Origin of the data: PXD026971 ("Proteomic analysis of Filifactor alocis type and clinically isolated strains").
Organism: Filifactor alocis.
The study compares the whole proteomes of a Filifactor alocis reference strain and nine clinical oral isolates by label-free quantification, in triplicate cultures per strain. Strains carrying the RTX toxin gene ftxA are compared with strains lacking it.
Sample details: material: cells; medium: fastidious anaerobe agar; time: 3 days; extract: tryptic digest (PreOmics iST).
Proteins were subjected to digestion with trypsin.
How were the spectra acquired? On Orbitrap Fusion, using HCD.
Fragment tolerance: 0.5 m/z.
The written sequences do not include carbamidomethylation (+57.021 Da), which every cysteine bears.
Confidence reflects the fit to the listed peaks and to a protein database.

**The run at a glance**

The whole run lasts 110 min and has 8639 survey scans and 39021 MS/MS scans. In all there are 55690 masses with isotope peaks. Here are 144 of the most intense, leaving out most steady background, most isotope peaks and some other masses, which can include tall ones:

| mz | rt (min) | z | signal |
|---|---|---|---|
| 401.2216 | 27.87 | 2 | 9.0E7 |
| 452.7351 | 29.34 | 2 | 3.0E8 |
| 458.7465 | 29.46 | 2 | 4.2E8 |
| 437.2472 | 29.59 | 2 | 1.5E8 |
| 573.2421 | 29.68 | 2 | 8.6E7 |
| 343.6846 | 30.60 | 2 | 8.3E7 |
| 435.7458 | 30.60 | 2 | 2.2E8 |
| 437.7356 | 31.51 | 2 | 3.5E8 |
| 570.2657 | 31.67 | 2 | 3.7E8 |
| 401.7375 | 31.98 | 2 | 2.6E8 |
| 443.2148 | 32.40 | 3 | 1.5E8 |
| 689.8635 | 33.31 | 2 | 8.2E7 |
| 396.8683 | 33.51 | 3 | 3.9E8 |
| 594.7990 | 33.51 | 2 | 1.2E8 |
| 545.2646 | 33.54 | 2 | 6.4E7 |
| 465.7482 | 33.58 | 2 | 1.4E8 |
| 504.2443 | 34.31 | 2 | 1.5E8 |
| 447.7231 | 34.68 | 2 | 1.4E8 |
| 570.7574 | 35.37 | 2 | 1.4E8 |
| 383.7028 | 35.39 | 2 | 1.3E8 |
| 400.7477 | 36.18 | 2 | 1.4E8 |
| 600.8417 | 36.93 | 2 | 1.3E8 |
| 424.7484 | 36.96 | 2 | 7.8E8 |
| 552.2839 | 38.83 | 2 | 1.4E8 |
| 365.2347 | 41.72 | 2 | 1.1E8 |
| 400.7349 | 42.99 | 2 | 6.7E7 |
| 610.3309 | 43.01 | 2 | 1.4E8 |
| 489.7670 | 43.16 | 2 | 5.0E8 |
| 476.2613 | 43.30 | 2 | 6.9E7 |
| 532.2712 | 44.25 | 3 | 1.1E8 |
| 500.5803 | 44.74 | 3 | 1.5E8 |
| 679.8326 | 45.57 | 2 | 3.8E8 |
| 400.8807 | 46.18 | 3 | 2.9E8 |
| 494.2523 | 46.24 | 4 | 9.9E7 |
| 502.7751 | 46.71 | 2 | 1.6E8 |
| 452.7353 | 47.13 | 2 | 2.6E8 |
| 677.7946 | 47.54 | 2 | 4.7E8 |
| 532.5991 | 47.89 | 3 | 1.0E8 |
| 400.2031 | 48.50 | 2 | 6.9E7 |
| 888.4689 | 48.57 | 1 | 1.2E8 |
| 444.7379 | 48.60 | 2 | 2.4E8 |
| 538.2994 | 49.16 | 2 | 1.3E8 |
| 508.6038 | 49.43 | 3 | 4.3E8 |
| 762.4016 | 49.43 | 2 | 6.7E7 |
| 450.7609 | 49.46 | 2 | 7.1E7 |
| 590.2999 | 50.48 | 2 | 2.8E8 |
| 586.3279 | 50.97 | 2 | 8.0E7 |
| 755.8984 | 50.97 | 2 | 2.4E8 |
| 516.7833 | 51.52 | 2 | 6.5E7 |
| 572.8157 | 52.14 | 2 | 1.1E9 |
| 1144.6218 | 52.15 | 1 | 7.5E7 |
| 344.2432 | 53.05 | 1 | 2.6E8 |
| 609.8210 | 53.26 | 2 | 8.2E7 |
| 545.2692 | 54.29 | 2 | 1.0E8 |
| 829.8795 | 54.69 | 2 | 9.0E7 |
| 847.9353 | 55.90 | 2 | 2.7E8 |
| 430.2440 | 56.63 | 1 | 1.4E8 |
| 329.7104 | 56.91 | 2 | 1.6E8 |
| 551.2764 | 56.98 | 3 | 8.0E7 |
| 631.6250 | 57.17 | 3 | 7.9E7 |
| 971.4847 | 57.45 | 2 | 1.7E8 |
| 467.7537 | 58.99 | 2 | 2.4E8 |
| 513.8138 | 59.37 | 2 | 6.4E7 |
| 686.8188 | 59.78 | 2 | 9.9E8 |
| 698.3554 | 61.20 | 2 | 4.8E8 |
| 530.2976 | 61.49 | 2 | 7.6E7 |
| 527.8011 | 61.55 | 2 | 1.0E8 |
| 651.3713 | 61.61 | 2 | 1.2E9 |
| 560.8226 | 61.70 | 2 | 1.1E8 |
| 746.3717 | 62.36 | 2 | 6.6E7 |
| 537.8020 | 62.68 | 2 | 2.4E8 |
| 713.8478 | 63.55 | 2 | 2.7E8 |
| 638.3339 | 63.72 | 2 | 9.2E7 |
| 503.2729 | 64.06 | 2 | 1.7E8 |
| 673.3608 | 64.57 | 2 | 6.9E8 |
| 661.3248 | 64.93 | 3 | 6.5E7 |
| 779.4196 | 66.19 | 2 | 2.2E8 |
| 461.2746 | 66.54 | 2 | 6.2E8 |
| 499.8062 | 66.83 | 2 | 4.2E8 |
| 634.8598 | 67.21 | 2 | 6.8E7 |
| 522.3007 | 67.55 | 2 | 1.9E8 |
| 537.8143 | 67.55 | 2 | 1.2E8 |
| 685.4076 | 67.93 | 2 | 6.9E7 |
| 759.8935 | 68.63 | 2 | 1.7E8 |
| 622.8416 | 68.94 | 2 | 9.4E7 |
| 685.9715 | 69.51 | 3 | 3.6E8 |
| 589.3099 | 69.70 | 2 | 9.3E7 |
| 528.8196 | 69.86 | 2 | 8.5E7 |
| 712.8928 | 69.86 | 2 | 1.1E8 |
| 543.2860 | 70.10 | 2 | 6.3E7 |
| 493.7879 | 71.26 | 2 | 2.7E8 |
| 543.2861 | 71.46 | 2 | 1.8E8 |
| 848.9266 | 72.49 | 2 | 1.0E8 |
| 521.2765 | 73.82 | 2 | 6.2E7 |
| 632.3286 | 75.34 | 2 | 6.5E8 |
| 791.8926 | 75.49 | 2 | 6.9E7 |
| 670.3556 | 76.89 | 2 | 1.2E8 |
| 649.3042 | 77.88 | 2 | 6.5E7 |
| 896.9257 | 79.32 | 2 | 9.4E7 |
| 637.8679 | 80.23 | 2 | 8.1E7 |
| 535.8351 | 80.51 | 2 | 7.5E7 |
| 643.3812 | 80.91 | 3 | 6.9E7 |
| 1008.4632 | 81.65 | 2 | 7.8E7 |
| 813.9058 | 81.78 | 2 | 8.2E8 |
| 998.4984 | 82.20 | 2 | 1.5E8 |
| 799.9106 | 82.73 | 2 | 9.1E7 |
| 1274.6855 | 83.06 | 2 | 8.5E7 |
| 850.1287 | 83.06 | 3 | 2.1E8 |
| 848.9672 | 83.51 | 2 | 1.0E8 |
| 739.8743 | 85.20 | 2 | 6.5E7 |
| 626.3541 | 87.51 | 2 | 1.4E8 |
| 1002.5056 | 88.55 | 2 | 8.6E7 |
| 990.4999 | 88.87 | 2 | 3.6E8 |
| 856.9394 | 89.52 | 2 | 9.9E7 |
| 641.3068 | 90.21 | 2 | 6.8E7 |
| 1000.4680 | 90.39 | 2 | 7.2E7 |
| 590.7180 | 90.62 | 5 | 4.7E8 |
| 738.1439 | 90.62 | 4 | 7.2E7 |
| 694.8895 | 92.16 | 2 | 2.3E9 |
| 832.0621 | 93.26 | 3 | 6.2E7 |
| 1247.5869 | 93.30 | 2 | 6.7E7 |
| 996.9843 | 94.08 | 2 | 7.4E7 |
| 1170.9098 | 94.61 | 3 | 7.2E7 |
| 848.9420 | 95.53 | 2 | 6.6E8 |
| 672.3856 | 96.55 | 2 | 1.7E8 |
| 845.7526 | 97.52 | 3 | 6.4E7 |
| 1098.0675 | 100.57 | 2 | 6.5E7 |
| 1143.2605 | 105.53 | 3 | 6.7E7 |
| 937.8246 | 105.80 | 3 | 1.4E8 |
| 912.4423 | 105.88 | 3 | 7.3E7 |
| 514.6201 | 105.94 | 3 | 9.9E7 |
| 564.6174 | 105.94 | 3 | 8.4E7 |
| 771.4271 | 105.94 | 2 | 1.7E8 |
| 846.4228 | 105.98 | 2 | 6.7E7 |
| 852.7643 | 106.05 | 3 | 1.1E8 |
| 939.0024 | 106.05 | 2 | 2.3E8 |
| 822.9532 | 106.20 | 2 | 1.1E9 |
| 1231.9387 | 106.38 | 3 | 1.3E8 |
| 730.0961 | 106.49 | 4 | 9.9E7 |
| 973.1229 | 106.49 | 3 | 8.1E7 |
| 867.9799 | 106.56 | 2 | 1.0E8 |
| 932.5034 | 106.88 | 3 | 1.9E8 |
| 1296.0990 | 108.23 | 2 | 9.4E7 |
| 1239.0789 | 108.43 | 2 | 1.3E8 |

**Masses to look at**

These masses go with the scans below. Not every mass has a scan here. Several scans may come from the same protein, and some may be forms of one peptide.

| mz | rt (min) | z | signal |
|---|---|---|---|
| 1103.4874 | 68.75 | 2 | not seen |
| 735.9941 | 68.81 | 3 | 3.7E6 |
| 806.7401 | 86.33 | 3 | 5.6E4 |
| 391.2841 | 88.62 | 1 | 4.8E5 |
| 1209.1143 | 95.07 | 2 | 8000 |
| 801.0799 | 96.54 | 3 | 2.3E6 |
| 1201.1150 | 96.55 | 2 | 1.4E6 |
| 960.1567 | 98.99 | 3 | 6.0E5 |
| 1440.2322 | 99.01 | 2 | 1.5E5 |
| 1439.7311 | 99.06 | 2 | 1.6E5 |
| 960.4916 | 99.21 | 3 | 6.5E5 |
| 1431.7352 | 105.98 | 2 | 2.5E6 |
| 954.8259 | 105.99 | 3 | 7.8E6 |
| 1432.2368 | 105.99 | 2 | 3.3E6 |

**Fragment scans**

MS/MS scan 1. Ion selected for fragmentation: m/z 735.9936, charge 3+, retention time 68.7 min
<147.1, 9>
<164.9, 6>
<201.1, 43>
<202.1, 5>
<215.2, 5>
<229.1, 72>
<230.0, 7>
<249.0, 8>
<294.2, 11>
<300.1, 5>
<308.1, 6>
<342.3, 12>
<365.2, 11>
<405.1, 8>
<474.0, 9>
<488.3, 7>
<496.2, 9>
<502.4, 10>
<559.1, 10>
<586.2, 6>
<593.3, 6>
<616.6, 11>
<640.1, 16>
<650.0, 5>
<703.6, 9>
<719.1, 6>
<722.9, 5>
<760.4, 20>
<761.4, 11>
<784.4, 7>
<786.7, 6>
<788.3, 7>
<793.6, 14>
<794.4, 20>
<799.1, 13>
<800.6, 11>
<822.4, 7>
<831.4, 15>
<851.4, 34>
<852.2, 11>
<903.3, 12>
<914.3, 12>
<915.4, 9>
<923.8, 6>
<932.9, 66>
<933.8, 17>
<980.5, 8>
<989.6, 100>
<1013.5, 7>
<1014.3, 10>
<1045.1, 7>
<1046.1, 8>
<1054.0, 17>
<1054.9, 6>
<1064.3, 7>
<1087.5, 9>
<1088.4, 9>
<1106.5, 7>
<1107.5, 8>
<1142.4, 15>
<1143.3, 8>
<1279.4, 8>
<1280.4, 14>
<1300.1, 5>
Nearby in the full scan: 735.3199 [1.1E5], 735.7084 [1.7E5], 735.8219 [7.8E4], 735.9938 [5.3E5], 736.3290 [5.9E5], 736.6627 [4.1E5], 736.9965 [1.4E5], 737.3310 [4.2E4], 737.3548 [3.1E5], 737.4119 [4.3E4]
Assignment: VELYDGSYHEVDSSEMAFK - 99%
Protein: Elongation factor G (fusA, D6GR12)
Labelled peaks:
y1: 147.1
y2: 294.2
y3: 365.2
y4: 496.2
y7: 799.1
y8: 914.3
y9: 1013.5
y10: 1142.4
y11: 1279.4
y11 2+: 640.1
y14 2+: 793.6
y15 2+: 851.4
y16 2+: 932.9
y17 2+: 989.6
y18 2+: 1054.0
b2: 229.1
b3: 342.3
b9: 1064.3
y16-H2O 2+: 923.8
y17-H2O 2+: 980.5
y18-H2O 2+: 1045.1
a2: 201.1
y10 iso1: 1143.3

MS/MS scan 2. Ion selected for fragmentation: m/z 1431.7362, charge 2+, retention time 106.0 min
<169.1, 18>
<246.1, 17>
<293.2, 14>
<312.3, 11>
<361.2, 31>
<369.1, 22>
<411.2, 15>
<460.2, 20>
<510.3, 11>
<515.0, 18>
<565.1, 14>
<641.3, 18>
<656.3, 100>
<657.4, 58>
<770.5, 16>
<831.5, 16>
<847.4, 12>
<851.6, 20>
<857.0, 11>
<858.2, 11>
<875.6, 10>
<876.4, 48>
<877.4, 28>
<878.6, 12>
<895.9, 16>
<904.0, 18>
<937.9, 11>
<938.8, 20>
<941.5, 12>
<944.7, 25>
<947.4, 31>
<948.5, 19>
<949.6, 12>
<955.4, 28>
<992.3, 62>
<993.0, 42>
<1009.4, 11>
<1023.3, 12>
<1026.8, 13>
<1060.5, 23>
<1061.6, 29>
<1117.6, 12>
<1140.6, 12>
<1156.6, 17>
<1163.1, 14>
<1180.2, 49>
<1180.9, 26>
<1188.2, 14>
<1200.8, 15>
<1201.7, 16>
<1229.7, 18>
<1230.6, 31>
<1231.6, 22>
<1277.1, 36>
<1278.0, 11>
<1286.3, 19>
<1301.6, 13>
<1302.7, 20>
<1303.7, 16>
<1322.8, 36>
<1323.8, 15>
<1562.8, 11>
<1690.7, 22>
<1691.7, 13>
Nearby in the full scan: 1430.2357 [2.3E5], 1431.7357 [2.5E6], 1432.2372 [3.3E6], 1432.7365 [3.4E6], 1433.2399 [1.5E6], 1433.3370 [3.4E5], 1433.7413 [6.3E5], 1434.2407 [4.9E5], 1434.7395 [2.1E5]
Assignment: EYIGPVDTGIQGAMEAGILAGYPVVDVK - 90%
Protein: Elongation factor G (fusA, D6GR12)
Labelled peaks:
y2: 246.1
y3: 361.2
y4: 460.2
y6: 656.3
y8: 876.4
y9: 947.4
y10: 1060.5
y12: 1230.6
y24 2+: 1200.8
b2: 293.2
b6-H2O: 641.3
a8: 847.4
y11-NH3 or b11-NH3: 1156.6
b13 or y13: 1301.6
y8 iso1: 877.4
y9 iso1: 948.5
y12 iso1: 1231.6

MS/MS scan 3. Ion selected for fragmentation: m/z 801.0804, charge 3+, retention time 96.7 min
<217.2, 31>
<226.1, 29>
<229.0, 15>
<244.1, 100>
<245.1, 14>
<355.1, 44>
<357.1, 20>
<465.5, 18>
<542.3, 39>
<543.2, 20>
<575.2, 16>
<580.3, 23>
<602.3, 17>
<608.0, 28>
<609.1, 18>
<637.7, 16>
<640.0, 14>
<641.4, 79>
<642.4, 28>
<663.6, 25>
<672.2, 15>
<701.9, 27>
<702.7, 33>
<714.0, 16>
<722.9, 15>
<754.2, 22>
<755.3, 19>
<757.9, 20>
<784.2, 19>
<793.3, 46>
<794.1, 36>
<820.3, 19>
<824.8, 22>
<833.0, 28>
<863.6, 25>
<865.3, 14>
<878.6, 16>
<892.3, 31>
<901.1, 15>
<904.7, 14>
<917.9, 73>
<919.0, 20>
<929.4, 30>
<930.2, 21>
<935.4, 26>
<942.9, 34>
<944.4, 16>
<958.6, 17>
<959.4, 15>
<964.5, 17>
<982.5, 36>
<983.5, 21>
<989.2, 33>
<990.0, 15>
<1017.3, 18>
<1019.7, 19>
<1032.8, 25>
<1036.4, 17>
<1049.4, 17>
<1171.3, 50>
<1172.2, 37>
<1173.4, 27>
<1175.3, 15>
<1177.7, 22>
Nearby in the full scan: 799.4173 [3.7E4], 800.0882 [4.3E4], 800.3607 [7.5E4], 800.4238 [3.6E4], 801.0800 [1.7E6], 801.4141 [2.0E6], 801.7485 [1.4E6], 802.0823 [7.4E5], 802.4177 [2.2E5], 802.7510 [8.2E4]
Assignment: MIPQEPGAGYEFVNNIVGGAIPK - 90%
Protein: Elongation factor G (fusA, D6GR12)
Labelled peaks:
y2: 244.1
y3: 357.1
y6: 542.3
y7: 641.4
y10: 982.5
y2-H2O: 226.1
y10-H2O: 964.5
a2: 217.2
y16 2+ or b15 2+: 824.8
y7 iso1: 642.4
y10 iso1: 983.5

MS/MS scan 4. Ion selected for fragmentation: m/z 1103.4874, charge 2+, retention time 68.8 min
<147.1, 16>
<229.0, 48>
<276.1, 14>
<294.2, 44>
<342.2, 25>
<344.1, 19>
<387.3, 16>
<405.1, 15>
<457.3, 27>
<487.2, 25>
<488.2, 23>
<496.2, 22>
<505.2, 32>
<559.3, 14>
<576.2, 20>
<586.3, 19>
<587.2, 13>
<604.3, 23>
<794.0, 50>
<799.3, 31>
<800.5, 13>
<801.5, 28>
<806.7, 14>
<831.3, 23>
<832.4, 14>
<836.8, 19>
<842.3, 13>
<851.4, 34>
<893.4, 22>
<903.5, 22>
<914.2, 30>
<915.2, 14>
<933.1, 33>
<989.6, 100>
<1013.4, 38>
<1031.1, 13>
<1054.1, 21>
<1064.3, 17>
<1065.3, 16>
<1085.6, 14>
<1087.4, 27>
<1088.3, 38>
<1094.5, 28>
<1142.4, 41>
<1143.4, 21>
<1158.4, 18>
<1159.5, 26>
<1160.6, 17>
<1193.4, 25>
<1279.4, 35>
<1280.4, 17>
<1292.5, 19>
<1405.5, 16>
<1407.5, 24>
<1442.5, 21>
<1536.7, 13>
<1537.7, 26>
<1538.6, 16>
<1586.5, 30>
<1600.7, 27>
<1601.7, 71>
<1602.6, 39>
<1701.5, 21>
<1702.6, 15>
The same neutral mass as scan 1, at another charge and at about the same time. The peaks in common include that scan's y9, y10, y11, y14 2+, y15 2+, y16 2+, y17 2+ and y18 2+.
Assignment: VELYDGSYHEVDSSEMAFK - 99%
Protein: Elongation factor G (fusA, D6GR12)
Labelled peaks:
y1: 147.1
y2: 294.2
y4: 496.2
y7: 799.3
y8: 914.2
y9: 1013.4
y10: 1142.4
y11: 1279.4
y12: 1442.5
y14: 1586.5
y14 2+: 794.0
y15: 1701.5
y15 2+: 851.4
y16 2+: 933.1
y17 2+: 989.6
y18 2+: 1054.1
b2: 229.0
b3: 342.2
b4: 505.2
b9: 1064.3
b10: 1193.4
b11: 1292.5
b12: 1407.5
y2-H2O: 276.1
y15-H2O 2+: 842.3
b4-H2O: 487.2
p-H2O 2+: 1094.5
y8 iso1: 915.2
y10 iso1: 1143.4
y11 iso1: 1280.4
y15 iso1: 1702.6

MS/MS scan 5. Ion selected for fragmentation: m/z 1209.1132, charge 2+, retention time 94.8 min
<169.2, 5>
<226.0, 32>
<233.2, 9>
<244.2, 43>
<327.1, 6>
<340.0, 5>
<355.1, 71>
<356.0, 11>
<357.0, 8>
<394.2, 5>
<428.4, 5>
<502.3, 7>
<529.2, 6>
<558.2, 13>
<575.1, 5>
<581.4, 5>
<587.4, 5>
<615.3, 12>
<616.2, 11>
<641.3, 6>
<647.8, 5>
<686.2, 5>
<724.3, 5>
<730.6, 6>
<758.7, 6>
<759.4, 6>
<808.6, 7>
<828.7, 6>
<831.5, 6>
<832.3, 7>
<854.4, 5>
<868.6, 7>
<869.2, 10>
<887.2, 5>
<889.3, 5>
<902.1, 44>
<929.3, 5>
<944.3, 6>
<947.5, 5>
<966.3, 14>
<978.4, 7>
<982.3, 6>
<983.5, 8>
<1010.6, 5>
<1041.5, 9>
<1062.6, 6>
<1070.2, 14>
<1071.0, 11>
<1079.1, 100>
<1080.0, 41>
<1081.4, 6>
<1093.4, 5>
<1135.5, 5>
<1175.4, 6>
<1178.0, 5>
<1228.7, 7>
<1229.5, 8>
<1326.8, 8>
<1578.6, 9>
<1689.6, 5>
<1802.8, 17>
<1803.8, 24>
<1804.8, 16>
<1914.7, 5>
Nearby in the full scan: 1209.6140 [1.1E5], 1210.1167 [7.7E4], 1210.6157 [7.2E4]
Assignment: M[Oxidation]IPQEPGAGYEFVNNIVGGAIPK - 99%
Protein: Elongation factor G (fusA, D6GR12)
Labelled peaks:
y2: 244.2
y4: 428.4
y7: 641.3
y9: 868.6
y12: 1228.7
y18: 1802.8
y18 2+: 902.1
y21 2+: 1079.1
b5: 615.3
y21-H2O 2+: 1070.2
a2: 233.2
a5: 587.4

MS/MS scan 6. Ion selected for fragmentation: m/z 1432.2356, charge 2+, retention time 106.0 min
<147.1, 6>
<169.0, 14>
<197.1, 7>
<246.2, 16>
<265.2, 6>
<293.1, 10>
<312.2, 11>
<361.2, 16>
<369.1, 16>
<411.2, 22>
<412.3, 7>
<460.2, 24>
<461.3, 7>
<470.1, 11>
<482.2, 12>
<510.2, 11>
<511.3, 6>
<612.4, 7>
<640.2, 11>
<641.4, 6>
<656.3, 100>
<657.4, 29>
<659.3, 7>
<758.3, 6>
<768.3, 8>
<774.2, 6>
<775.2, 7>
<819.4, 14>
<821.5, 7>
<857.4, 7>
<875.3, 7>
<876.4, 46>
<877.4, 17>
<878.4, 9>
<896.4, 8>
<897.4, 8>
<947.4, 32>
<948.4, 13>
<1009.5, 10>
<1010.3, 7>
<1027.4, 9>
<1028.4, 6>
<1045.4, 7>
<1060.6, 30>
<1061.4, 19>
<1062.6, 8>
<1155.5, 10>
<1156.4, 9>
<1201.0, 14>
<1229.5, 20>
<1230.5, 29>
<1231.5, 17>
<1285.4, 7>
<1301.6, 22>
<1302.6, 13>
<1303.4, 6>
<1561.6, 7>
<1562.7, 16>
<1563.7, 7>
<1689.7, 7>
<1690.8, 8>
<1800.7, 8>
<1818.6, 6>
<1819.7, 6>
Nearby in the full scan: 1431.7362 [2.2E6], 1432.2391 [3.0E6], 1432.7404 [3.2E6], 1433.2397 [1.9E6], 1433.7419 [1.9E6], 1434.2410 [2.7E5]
Compared with scan 2, this peptide measures about 1.00 Da heavier. Recurring here: that scan's y3, y4, y6, y8, y9, y10, y12 and y24 2+.
Assignment: EYIGPVDTGIQ[Deamidated]GAMEAGILAGYPVVDVK - 50%; else EYIGPVDTGIQGAMEAGILAGYPVVDVK selected as M+1 - 40%
The extra dalton could be deamidation or an isotope peak.
Protein: Elongation factor G (fusA, D6GR12)
Labelled peaks under the best match:
y1: 147.1
y2: 246.2
y3: 361.2
y4: 460.2
y6: 656.3
y7: 819.4
y8: 876.4
y9: 947.4
y10: 1060.6
y12: 1230.5
y13: 1301.6
y17: 1689.7
y24 2+: 1201.0
y25 2+: 1229.5
b2: 293.1
b6: 659.3
b7: 774.2
b8: 875.3
b10: 1045.4
b12: 1231.5
b13: 1302.6
b15: 1562.7
b8-H2O: 857.4
b10-H2O: 1027.4
b13-NH3: 1285.4
a2: 265.2
y4 iso1: 461.3
y6 iso1: 657.4
y8 iso1: 877.4
y9 iso1: 948.4
b10-H2O iso1: 1028.4
y10 iso1: 1061.4
b13 iso1: 1303.4
b15 iso1: 1563.7

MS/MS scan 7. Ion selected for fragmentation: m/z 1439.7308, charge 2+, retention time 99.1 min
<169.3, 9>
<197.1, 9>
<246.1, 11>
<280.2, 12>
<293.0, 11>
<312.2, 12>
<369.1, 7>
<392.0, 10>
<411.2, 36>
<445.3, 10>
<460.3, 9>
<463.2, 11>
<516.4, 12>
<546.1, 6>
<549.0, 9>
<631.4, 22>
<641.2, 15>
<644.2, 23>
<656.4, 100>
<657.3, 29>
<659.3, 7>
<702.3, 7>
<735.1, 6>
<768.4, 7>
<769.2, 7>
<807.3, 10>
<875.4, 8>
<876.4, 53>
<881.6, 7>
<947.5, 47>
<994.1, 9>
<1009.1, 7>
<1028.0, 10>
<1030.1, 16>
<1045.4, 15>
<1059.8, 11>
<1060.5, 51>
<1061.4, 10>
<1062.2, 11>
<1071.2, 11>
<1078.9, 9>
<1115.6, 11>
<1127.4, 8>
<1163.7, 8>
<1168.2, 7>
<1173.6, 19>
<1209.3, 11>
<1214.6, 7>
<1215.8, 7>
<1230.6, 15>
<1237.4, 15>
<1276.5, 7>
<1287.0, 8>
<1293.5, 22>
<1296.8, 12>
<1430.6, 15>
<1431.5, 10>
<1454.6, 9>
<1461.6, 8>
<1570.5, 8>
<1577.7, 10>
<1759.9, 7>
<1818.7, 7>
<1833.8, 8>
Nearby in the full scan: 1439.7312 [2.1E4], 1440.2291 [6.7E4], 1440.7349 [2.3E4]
Relative to scan 2, this peptide measures about 15.99 Da heavier. Shared peaks include that scan's b2, y2, y4, y6, y8, y9, y10 and y12.
Assignment: EYIGPVDTGIQGAM[Oxidation]EAGILAGYPVVDVK - 99%
Protein: Elongation factor G (fusA, D6GR12)
Labelled peaks:
y2: 246.1
y4: 460.3
y6: 656.4
y8: 876.4
y9: 947.5
y10: 1060.5
y11: 1173.6
y12: 1230.6
y18: 1833.8
y25 2+: 1237.4
y26 2+: 1293.5
b2: 293.0
b4: 463.2
b6: 659.3
b8: 875.4
b10: 1045.4
b18: 1818.7
b4-H2O: 445.3
b6-H2O: 641.2
y15 or b15: 1577.7
y6 iso1: 657.3
y10 iso1: 1061.4

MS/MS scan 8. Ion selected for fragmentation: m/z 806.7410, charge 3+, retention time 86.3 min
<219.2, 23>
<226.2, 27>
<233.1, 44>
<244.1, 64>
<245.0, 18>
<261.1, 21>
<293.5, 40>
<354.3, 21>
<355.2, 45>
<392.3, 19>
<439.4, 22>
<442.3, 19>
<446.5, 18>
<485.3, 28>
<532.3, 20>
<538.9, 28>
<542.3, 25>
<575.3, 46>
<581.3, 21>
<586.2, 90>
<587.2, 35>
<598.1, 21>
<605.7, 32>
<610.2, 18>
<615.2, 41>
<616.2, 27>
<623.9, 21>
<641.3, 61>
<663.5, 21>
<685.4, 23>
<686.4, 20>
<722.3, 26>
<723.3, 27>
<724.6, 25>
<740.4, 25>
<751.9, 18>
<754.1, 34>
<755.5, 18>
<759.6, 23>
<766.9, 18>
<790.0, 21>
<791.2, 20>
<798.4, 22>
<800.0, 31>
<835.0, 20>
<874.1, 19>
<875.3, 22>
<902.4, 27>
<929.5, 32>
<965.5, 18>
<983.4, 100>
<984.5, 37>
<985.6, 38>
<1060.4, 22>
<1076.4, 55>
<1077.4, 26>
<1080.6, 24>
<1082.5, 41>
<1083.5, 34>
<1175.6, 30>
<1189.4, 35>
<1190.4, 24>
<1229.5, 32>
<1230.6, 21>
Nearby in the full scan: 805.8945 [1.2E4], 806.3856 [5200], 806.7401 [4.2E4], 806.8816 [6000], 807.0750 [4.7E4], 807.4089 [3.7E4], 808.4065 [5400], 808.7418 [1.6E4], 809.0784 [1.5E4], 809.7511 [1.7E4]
Compared with scan 5, this peptide measures about 0.99 Da heavier. Shared peaks include that scan's b5, y2, y7 and y18 2+.
Assignment: M[Oxidation]IPQEPGAGYEFVN[Deamidated]NIVGGAIPK - 50%; else M[Oxidation]IPQEPGAGYEFVNN[Deamidated]IVGGAIPK - 45%
The fragments leave the site open.
Protein: Elongation factor G (fusA, D6GR12)
Labelled peaks under the best match:
y2: 244.1
y5: 485.3
y6: 542.3
y7: 641.3
y10: 983.4
y11: 1082.5
y12: 1229.5
y15 2+: 790.0
y18 2+: 902.4
b2: 261.1
b5: 615.2
b10: 1060.4
b11: 1189.4
y2-H2O: 226.2
y10-H2O: 965.5
b5-NH3: 598.1
b11-H2O 2+: 586.2
b14-H2O 2+: 766.9
a2: 233.1
y10 iso1: 984.5
y11 iso1: 1083.5
b11 iso1: 1190.4
y12 iso1: 1230.6

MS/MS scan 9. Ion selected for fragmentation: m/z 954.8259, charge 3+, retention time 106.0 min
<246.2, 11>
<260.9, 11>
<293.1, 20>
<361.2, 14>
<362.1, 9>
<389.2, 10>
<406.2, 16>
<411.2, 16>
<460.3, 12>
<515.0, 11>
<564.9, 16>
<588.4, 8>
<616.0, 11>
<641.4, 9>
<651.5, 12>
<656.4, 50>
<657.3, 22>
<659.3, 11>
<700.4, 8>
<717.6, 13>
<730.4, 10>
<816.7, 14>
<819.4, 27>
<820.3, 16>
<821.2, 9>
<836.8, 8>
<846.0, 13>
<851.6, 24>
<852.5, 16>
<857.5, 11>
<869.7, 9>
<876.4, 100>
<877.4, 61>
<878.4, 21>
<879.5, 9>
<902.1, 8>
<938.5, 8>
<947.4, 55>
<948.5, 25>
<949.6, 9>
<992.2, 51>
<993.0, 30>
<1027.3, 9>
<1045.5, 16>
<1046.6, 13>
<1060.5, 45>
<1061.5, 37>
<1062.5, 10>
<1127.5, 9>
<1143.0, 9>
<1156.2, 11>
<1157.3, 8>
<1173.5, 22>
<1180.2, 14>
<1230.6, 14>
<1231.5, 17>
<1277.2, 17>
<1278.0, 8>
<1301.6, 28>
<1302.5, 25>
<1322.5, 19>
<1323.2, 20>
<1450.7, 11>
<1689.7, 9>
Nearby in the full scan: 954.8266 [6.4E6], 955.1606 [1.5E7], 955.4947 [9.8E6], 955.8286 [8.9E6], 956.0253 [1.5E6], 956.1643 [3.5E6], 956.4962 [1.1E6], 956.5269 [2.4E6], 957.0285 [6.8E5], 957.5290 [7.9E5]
Same neutral mass as scan 2, in a different charge state and at about the same time. Recurring here: that scan's y2, y3, y4, y6, y8, y9, y10 and y12.
Assignment: EYIGPVDTGIQGAMEAGILAGYPVVDVK - 99%
Protein: Elongation factor G (fusA, D6GR12)
Labelled peaks:
y2: 246.2
y3: 361.2
y4: 460.3
y6: 656.4
y7: 819.4
y8: 876.4
y9: 947.4
y10: 1060.5
y12: 1230.6
b2: 293.1
b3: 406.2
b6: 659.3
b11: 1173.5
b17: 1689.7
b18 2+: 902.1
y12 2+ or b12 2+: 616.0
y13 2+ or b13 2+: 651.5
b16 2+ or y16 2+: 816.7
b10 or y21 2+: 1045.5
y13 or b13: 1301.6
y6 iso1: 657.3
y7 iso1: 820.3
y8 iso1: 877.4
y9 iso1: 948.5
y10 iso1: 1061.5

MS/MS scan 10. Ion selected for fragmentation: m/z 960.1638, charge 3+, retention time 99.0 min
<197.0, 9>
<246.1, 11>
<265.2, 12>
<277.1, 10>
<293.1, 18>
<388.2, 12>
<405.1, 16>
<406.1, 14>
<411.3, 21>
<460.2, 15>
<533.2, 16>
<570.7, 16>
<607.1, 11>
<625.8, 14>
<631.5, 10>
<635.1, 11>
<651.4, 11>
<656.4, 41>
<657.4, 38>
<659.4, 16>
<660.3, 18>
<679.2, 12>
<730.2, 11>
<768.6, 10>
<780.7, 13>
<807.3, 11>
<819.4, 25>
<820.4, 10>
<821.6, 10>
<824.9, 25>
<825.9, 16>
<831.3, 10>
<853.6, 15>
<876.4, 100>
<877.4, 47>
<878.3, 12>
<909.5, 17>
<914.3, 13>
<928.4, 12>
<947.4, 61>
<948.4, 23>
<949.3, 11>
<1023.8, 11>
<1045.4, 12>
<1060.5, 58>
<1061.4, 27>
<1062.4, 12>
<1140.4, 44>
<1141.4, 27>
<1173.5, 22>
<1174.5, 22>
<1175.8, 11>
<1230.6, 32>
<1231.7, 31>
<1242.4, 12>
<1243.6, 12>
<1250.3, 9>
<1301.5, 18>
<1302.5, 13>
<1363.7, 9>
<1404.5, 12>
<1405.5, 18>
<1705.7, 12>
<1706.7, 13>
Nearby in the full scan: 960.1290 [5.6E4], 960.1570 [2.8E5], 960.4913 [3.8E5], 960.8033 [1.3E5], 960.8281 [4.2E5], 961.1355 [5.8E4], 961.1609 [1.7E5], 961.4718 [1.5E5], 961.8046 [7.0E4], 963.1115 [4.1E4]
The same neutral mass as scan 7, in a different charge state and at about the same time. Shared peaks include that scan's b6, b10, y2, y4, y6, y8, y9 and y10.
Assignment: EYIGPVDTGIQGAM[Oxidation]EAGILAGYPVVDVK - 90%
Protein: Elongation factor G (fusA, D6GR12)
Labelled peaks:
y2: 246.1
y4: 460.2
y6: 656.4
y7: 819.4
y8: 876.4
y9: 947.4
y10: 1060.5
b2: 293.1
b6: 659.4
b10: 1045.4
b9-H2O: 914.3
y13 2+ or b13 2+: 651.4
y16 2+ or b16 2+: 824.9
y17 2+ or b17 2+: 853.6
b11 or y11: 1173.5
y12 or b12: 1230.6
b13 or y13: 1301.5
b17 or y17: 1705.7
y7 iso1: 820.4
y8 iso1: 877.4
y9 iso1: 948.4
y10 iso1: 1061.4

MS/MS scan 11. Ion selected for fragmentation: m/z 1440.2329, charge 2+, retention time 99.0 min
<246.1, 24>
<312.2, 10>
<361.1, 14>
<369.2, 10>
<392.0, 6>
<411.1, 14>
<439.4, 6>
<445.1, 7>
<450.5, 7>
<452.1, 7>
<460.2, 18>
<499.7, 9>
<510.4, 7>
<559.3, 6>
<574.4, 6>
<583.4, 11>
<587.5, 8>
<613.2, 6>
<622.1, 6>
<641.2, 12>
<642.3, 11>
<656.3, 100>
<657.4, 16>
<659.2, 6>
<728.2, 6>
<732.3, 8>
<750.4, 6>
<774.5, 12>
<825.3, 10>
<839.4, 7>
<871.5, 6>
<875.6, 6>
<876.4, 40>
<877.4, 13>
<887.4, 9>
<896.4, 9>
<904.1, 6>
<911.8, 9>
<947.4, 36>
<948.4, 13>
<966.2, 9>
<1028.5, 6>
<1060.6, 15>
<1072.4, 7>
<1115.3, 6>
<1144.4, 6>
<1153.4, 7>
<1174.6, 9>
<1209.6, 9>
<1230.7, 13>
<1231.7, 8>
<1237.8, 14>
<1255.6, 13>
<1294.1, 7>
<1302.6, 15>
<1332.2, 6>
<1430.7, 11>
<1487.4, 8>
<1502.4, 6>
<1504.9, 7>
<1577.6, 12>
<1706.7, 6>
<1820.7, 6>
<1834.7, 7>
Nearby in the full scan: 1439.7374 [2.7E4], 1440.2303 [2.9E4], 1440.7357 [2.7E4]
Against scan 10, the neutral mass is about 0.98 Da heavier. The peaks in common include scan 10's b6, y2, y4, y6, y8, y9 and y10.
Assignment: EYIGPVDTGIQ[Deamidated]GAM[Oxidation]EAGILAGYPVVDVK - 65%; else EYIGPVDTGIQGAM[Oxidation]EAGILAGYPVVDVK selected as M+1 - 25%
The extra dalton could be deamidation or an isotope peak.
Protein: Elongation factor G (fusA, D6GR12)
Labelled peaks under the best match:
y2: 246.1
y3: 361.1
y4: 460.2
y5: 559.3
y6: 656.3
y8: 876.4
y9: 947.4
y10: 1060.6
y12: 1230.7
y14: 1430.7
y15: 1577.6
y16 2+: 825.3
y18: 1834.7
y24 2+: 1209.6
y25 2+: 1237.8
y26 2+: 1294.1
b6: 659.2
b7: 774.5
b11: 1174.6
b13: 1302.6
b17: 1706.7
b4-H2O: 445.1
b6-H2O: 641.2
b10-NH3: 1028.5
y6 iso1: 657.4
y8 iso1: 877.4
y9 iso1: 948.4

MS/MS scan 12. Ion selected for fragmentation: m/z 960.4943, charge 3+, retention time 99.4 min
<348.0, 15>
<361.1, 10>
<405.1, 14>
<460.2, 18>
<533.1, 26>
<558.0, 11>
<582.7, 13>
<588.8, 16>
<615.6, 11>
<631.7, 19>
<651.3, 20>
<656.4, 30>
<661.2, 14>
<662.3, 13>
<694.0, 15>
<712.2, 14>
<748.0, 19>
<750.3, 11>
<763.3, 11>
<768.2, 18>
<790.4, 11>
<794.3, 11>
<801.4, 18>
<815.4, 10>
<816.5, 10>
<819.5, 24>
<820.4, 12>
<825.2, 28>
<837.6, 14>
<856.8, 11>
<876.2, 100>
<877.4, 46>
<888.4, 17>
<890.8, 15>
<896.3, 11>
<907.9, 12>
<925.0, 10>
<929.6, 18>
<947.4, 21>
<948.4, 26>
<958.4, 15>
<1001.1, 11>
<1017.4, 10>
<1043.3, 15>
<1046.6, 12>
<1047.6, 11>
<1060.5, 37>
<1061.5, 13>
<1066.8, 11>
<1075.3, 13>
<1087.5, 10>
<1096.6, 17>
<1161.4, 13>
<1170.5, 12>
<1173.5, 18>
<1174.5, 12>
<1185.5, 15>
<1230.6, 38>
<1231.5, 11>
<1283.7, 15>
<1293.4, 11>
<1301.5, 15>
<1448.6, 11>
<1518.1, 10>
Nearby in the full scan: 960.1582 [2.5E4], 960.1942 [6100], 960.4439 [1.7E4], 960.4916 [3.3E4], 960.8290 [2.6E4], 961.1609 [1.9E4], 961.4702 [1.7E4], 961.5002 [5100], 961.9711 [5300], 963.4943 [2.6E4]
Assignment: EYIGP[Oxidation]VDTGIQGAMEAGILAGYPVVDVK selected as M+1 - 80%; else EYIGPVDTGIQGAM[Oxidation]EAGILAGYPVVDVK selected as M+1 - 20%
The fragments leave the site open.
Protein: Elongation factor G (fusA, D6GR12)
Labelled peaks under the best match:
y3: 361.1
y4: 460.2
y6: 656.4
y7: 819.5
y8: 876.2
y9: 947.4
y10: 1060.5
y11: 1173.5
y12: 1230.6
y13: 1301.5
y13 2+: 651.3
b7: 790.4
b9: 948.4
b14: 1448.6
y7-H2O: 801.4
y13-H2O: 1283.7
b10-H2O or y10-NH3: 1043.3
y7 iso1: 820.4
y8 iso1: 877.4
y11 iso1: 1174.5
y12 iso1: 1231.5

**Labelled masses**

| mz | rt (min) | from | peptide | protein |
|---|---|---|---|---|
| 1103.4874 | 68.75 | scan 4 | VELYDGSYHEVDSSEMAFK | fusA |
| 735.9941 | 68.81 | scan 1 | VELYDGSYHEVDSSEMAFK | fusA |
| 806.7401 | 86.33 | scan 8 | M[Oxidation]IPQEPGAGYEFVN[Deamidated]NIVGGAIPK (site uncertain) | fusA |
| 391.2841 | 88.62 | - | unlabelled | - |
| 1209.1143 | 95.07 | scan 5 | M[Oxidation]IPQEPGAGYEFVNNIVGGAIPK | fusA |
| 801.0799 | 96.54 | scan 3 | MIPQEPGAGYEFVNNIVGGAIPK | fusA |
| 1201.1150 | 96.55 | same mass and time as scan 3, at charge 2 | MIPQEPGAGYEFVNNIVGGAIPK | fusA |
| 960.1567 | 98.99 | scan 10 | EYIGPVDTGIQGAM[Oxidation]EAGILAGYPVVDVK | fusA |
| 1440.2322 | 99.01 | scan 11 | EYIGPVDTGIQ[Deamidated]GAM[Oxidation]EAGILAGYPVVDVK (uncertain) | fusA |
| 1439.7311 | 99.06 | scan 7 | EYIGPVDTGIQGAM[Oxidation]EAGILAGYPVVDVK | fusA |
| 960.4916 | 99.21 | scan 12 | EYIGP[Oxidation]VDTGIQGAMEAGILAGYPVVDVK selected as M+1 (site uncertain) | fusA |
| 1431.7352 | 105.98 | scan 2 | EYIGPVDTGIQGAMEAGILAGYPVVDVK | fusA |
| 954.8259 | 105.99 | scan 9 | EYIGPVDTGIQGAMEAGILAGYPVVDVK | fusA |
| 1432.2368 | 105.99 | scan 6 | EYIGPVDTGIQ[Deamidated]GAMEAGILAGYPVVDVK (uncertain) | fusA |

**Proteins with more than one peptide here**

- Scans 1, 2, 3, 4, 5, 6, 7, 8, 9, 10, 11 and 12: 3 peptides of Elongation factor G (fusA, D6GR12). These scans cover residues 511-580 of its 690 residues.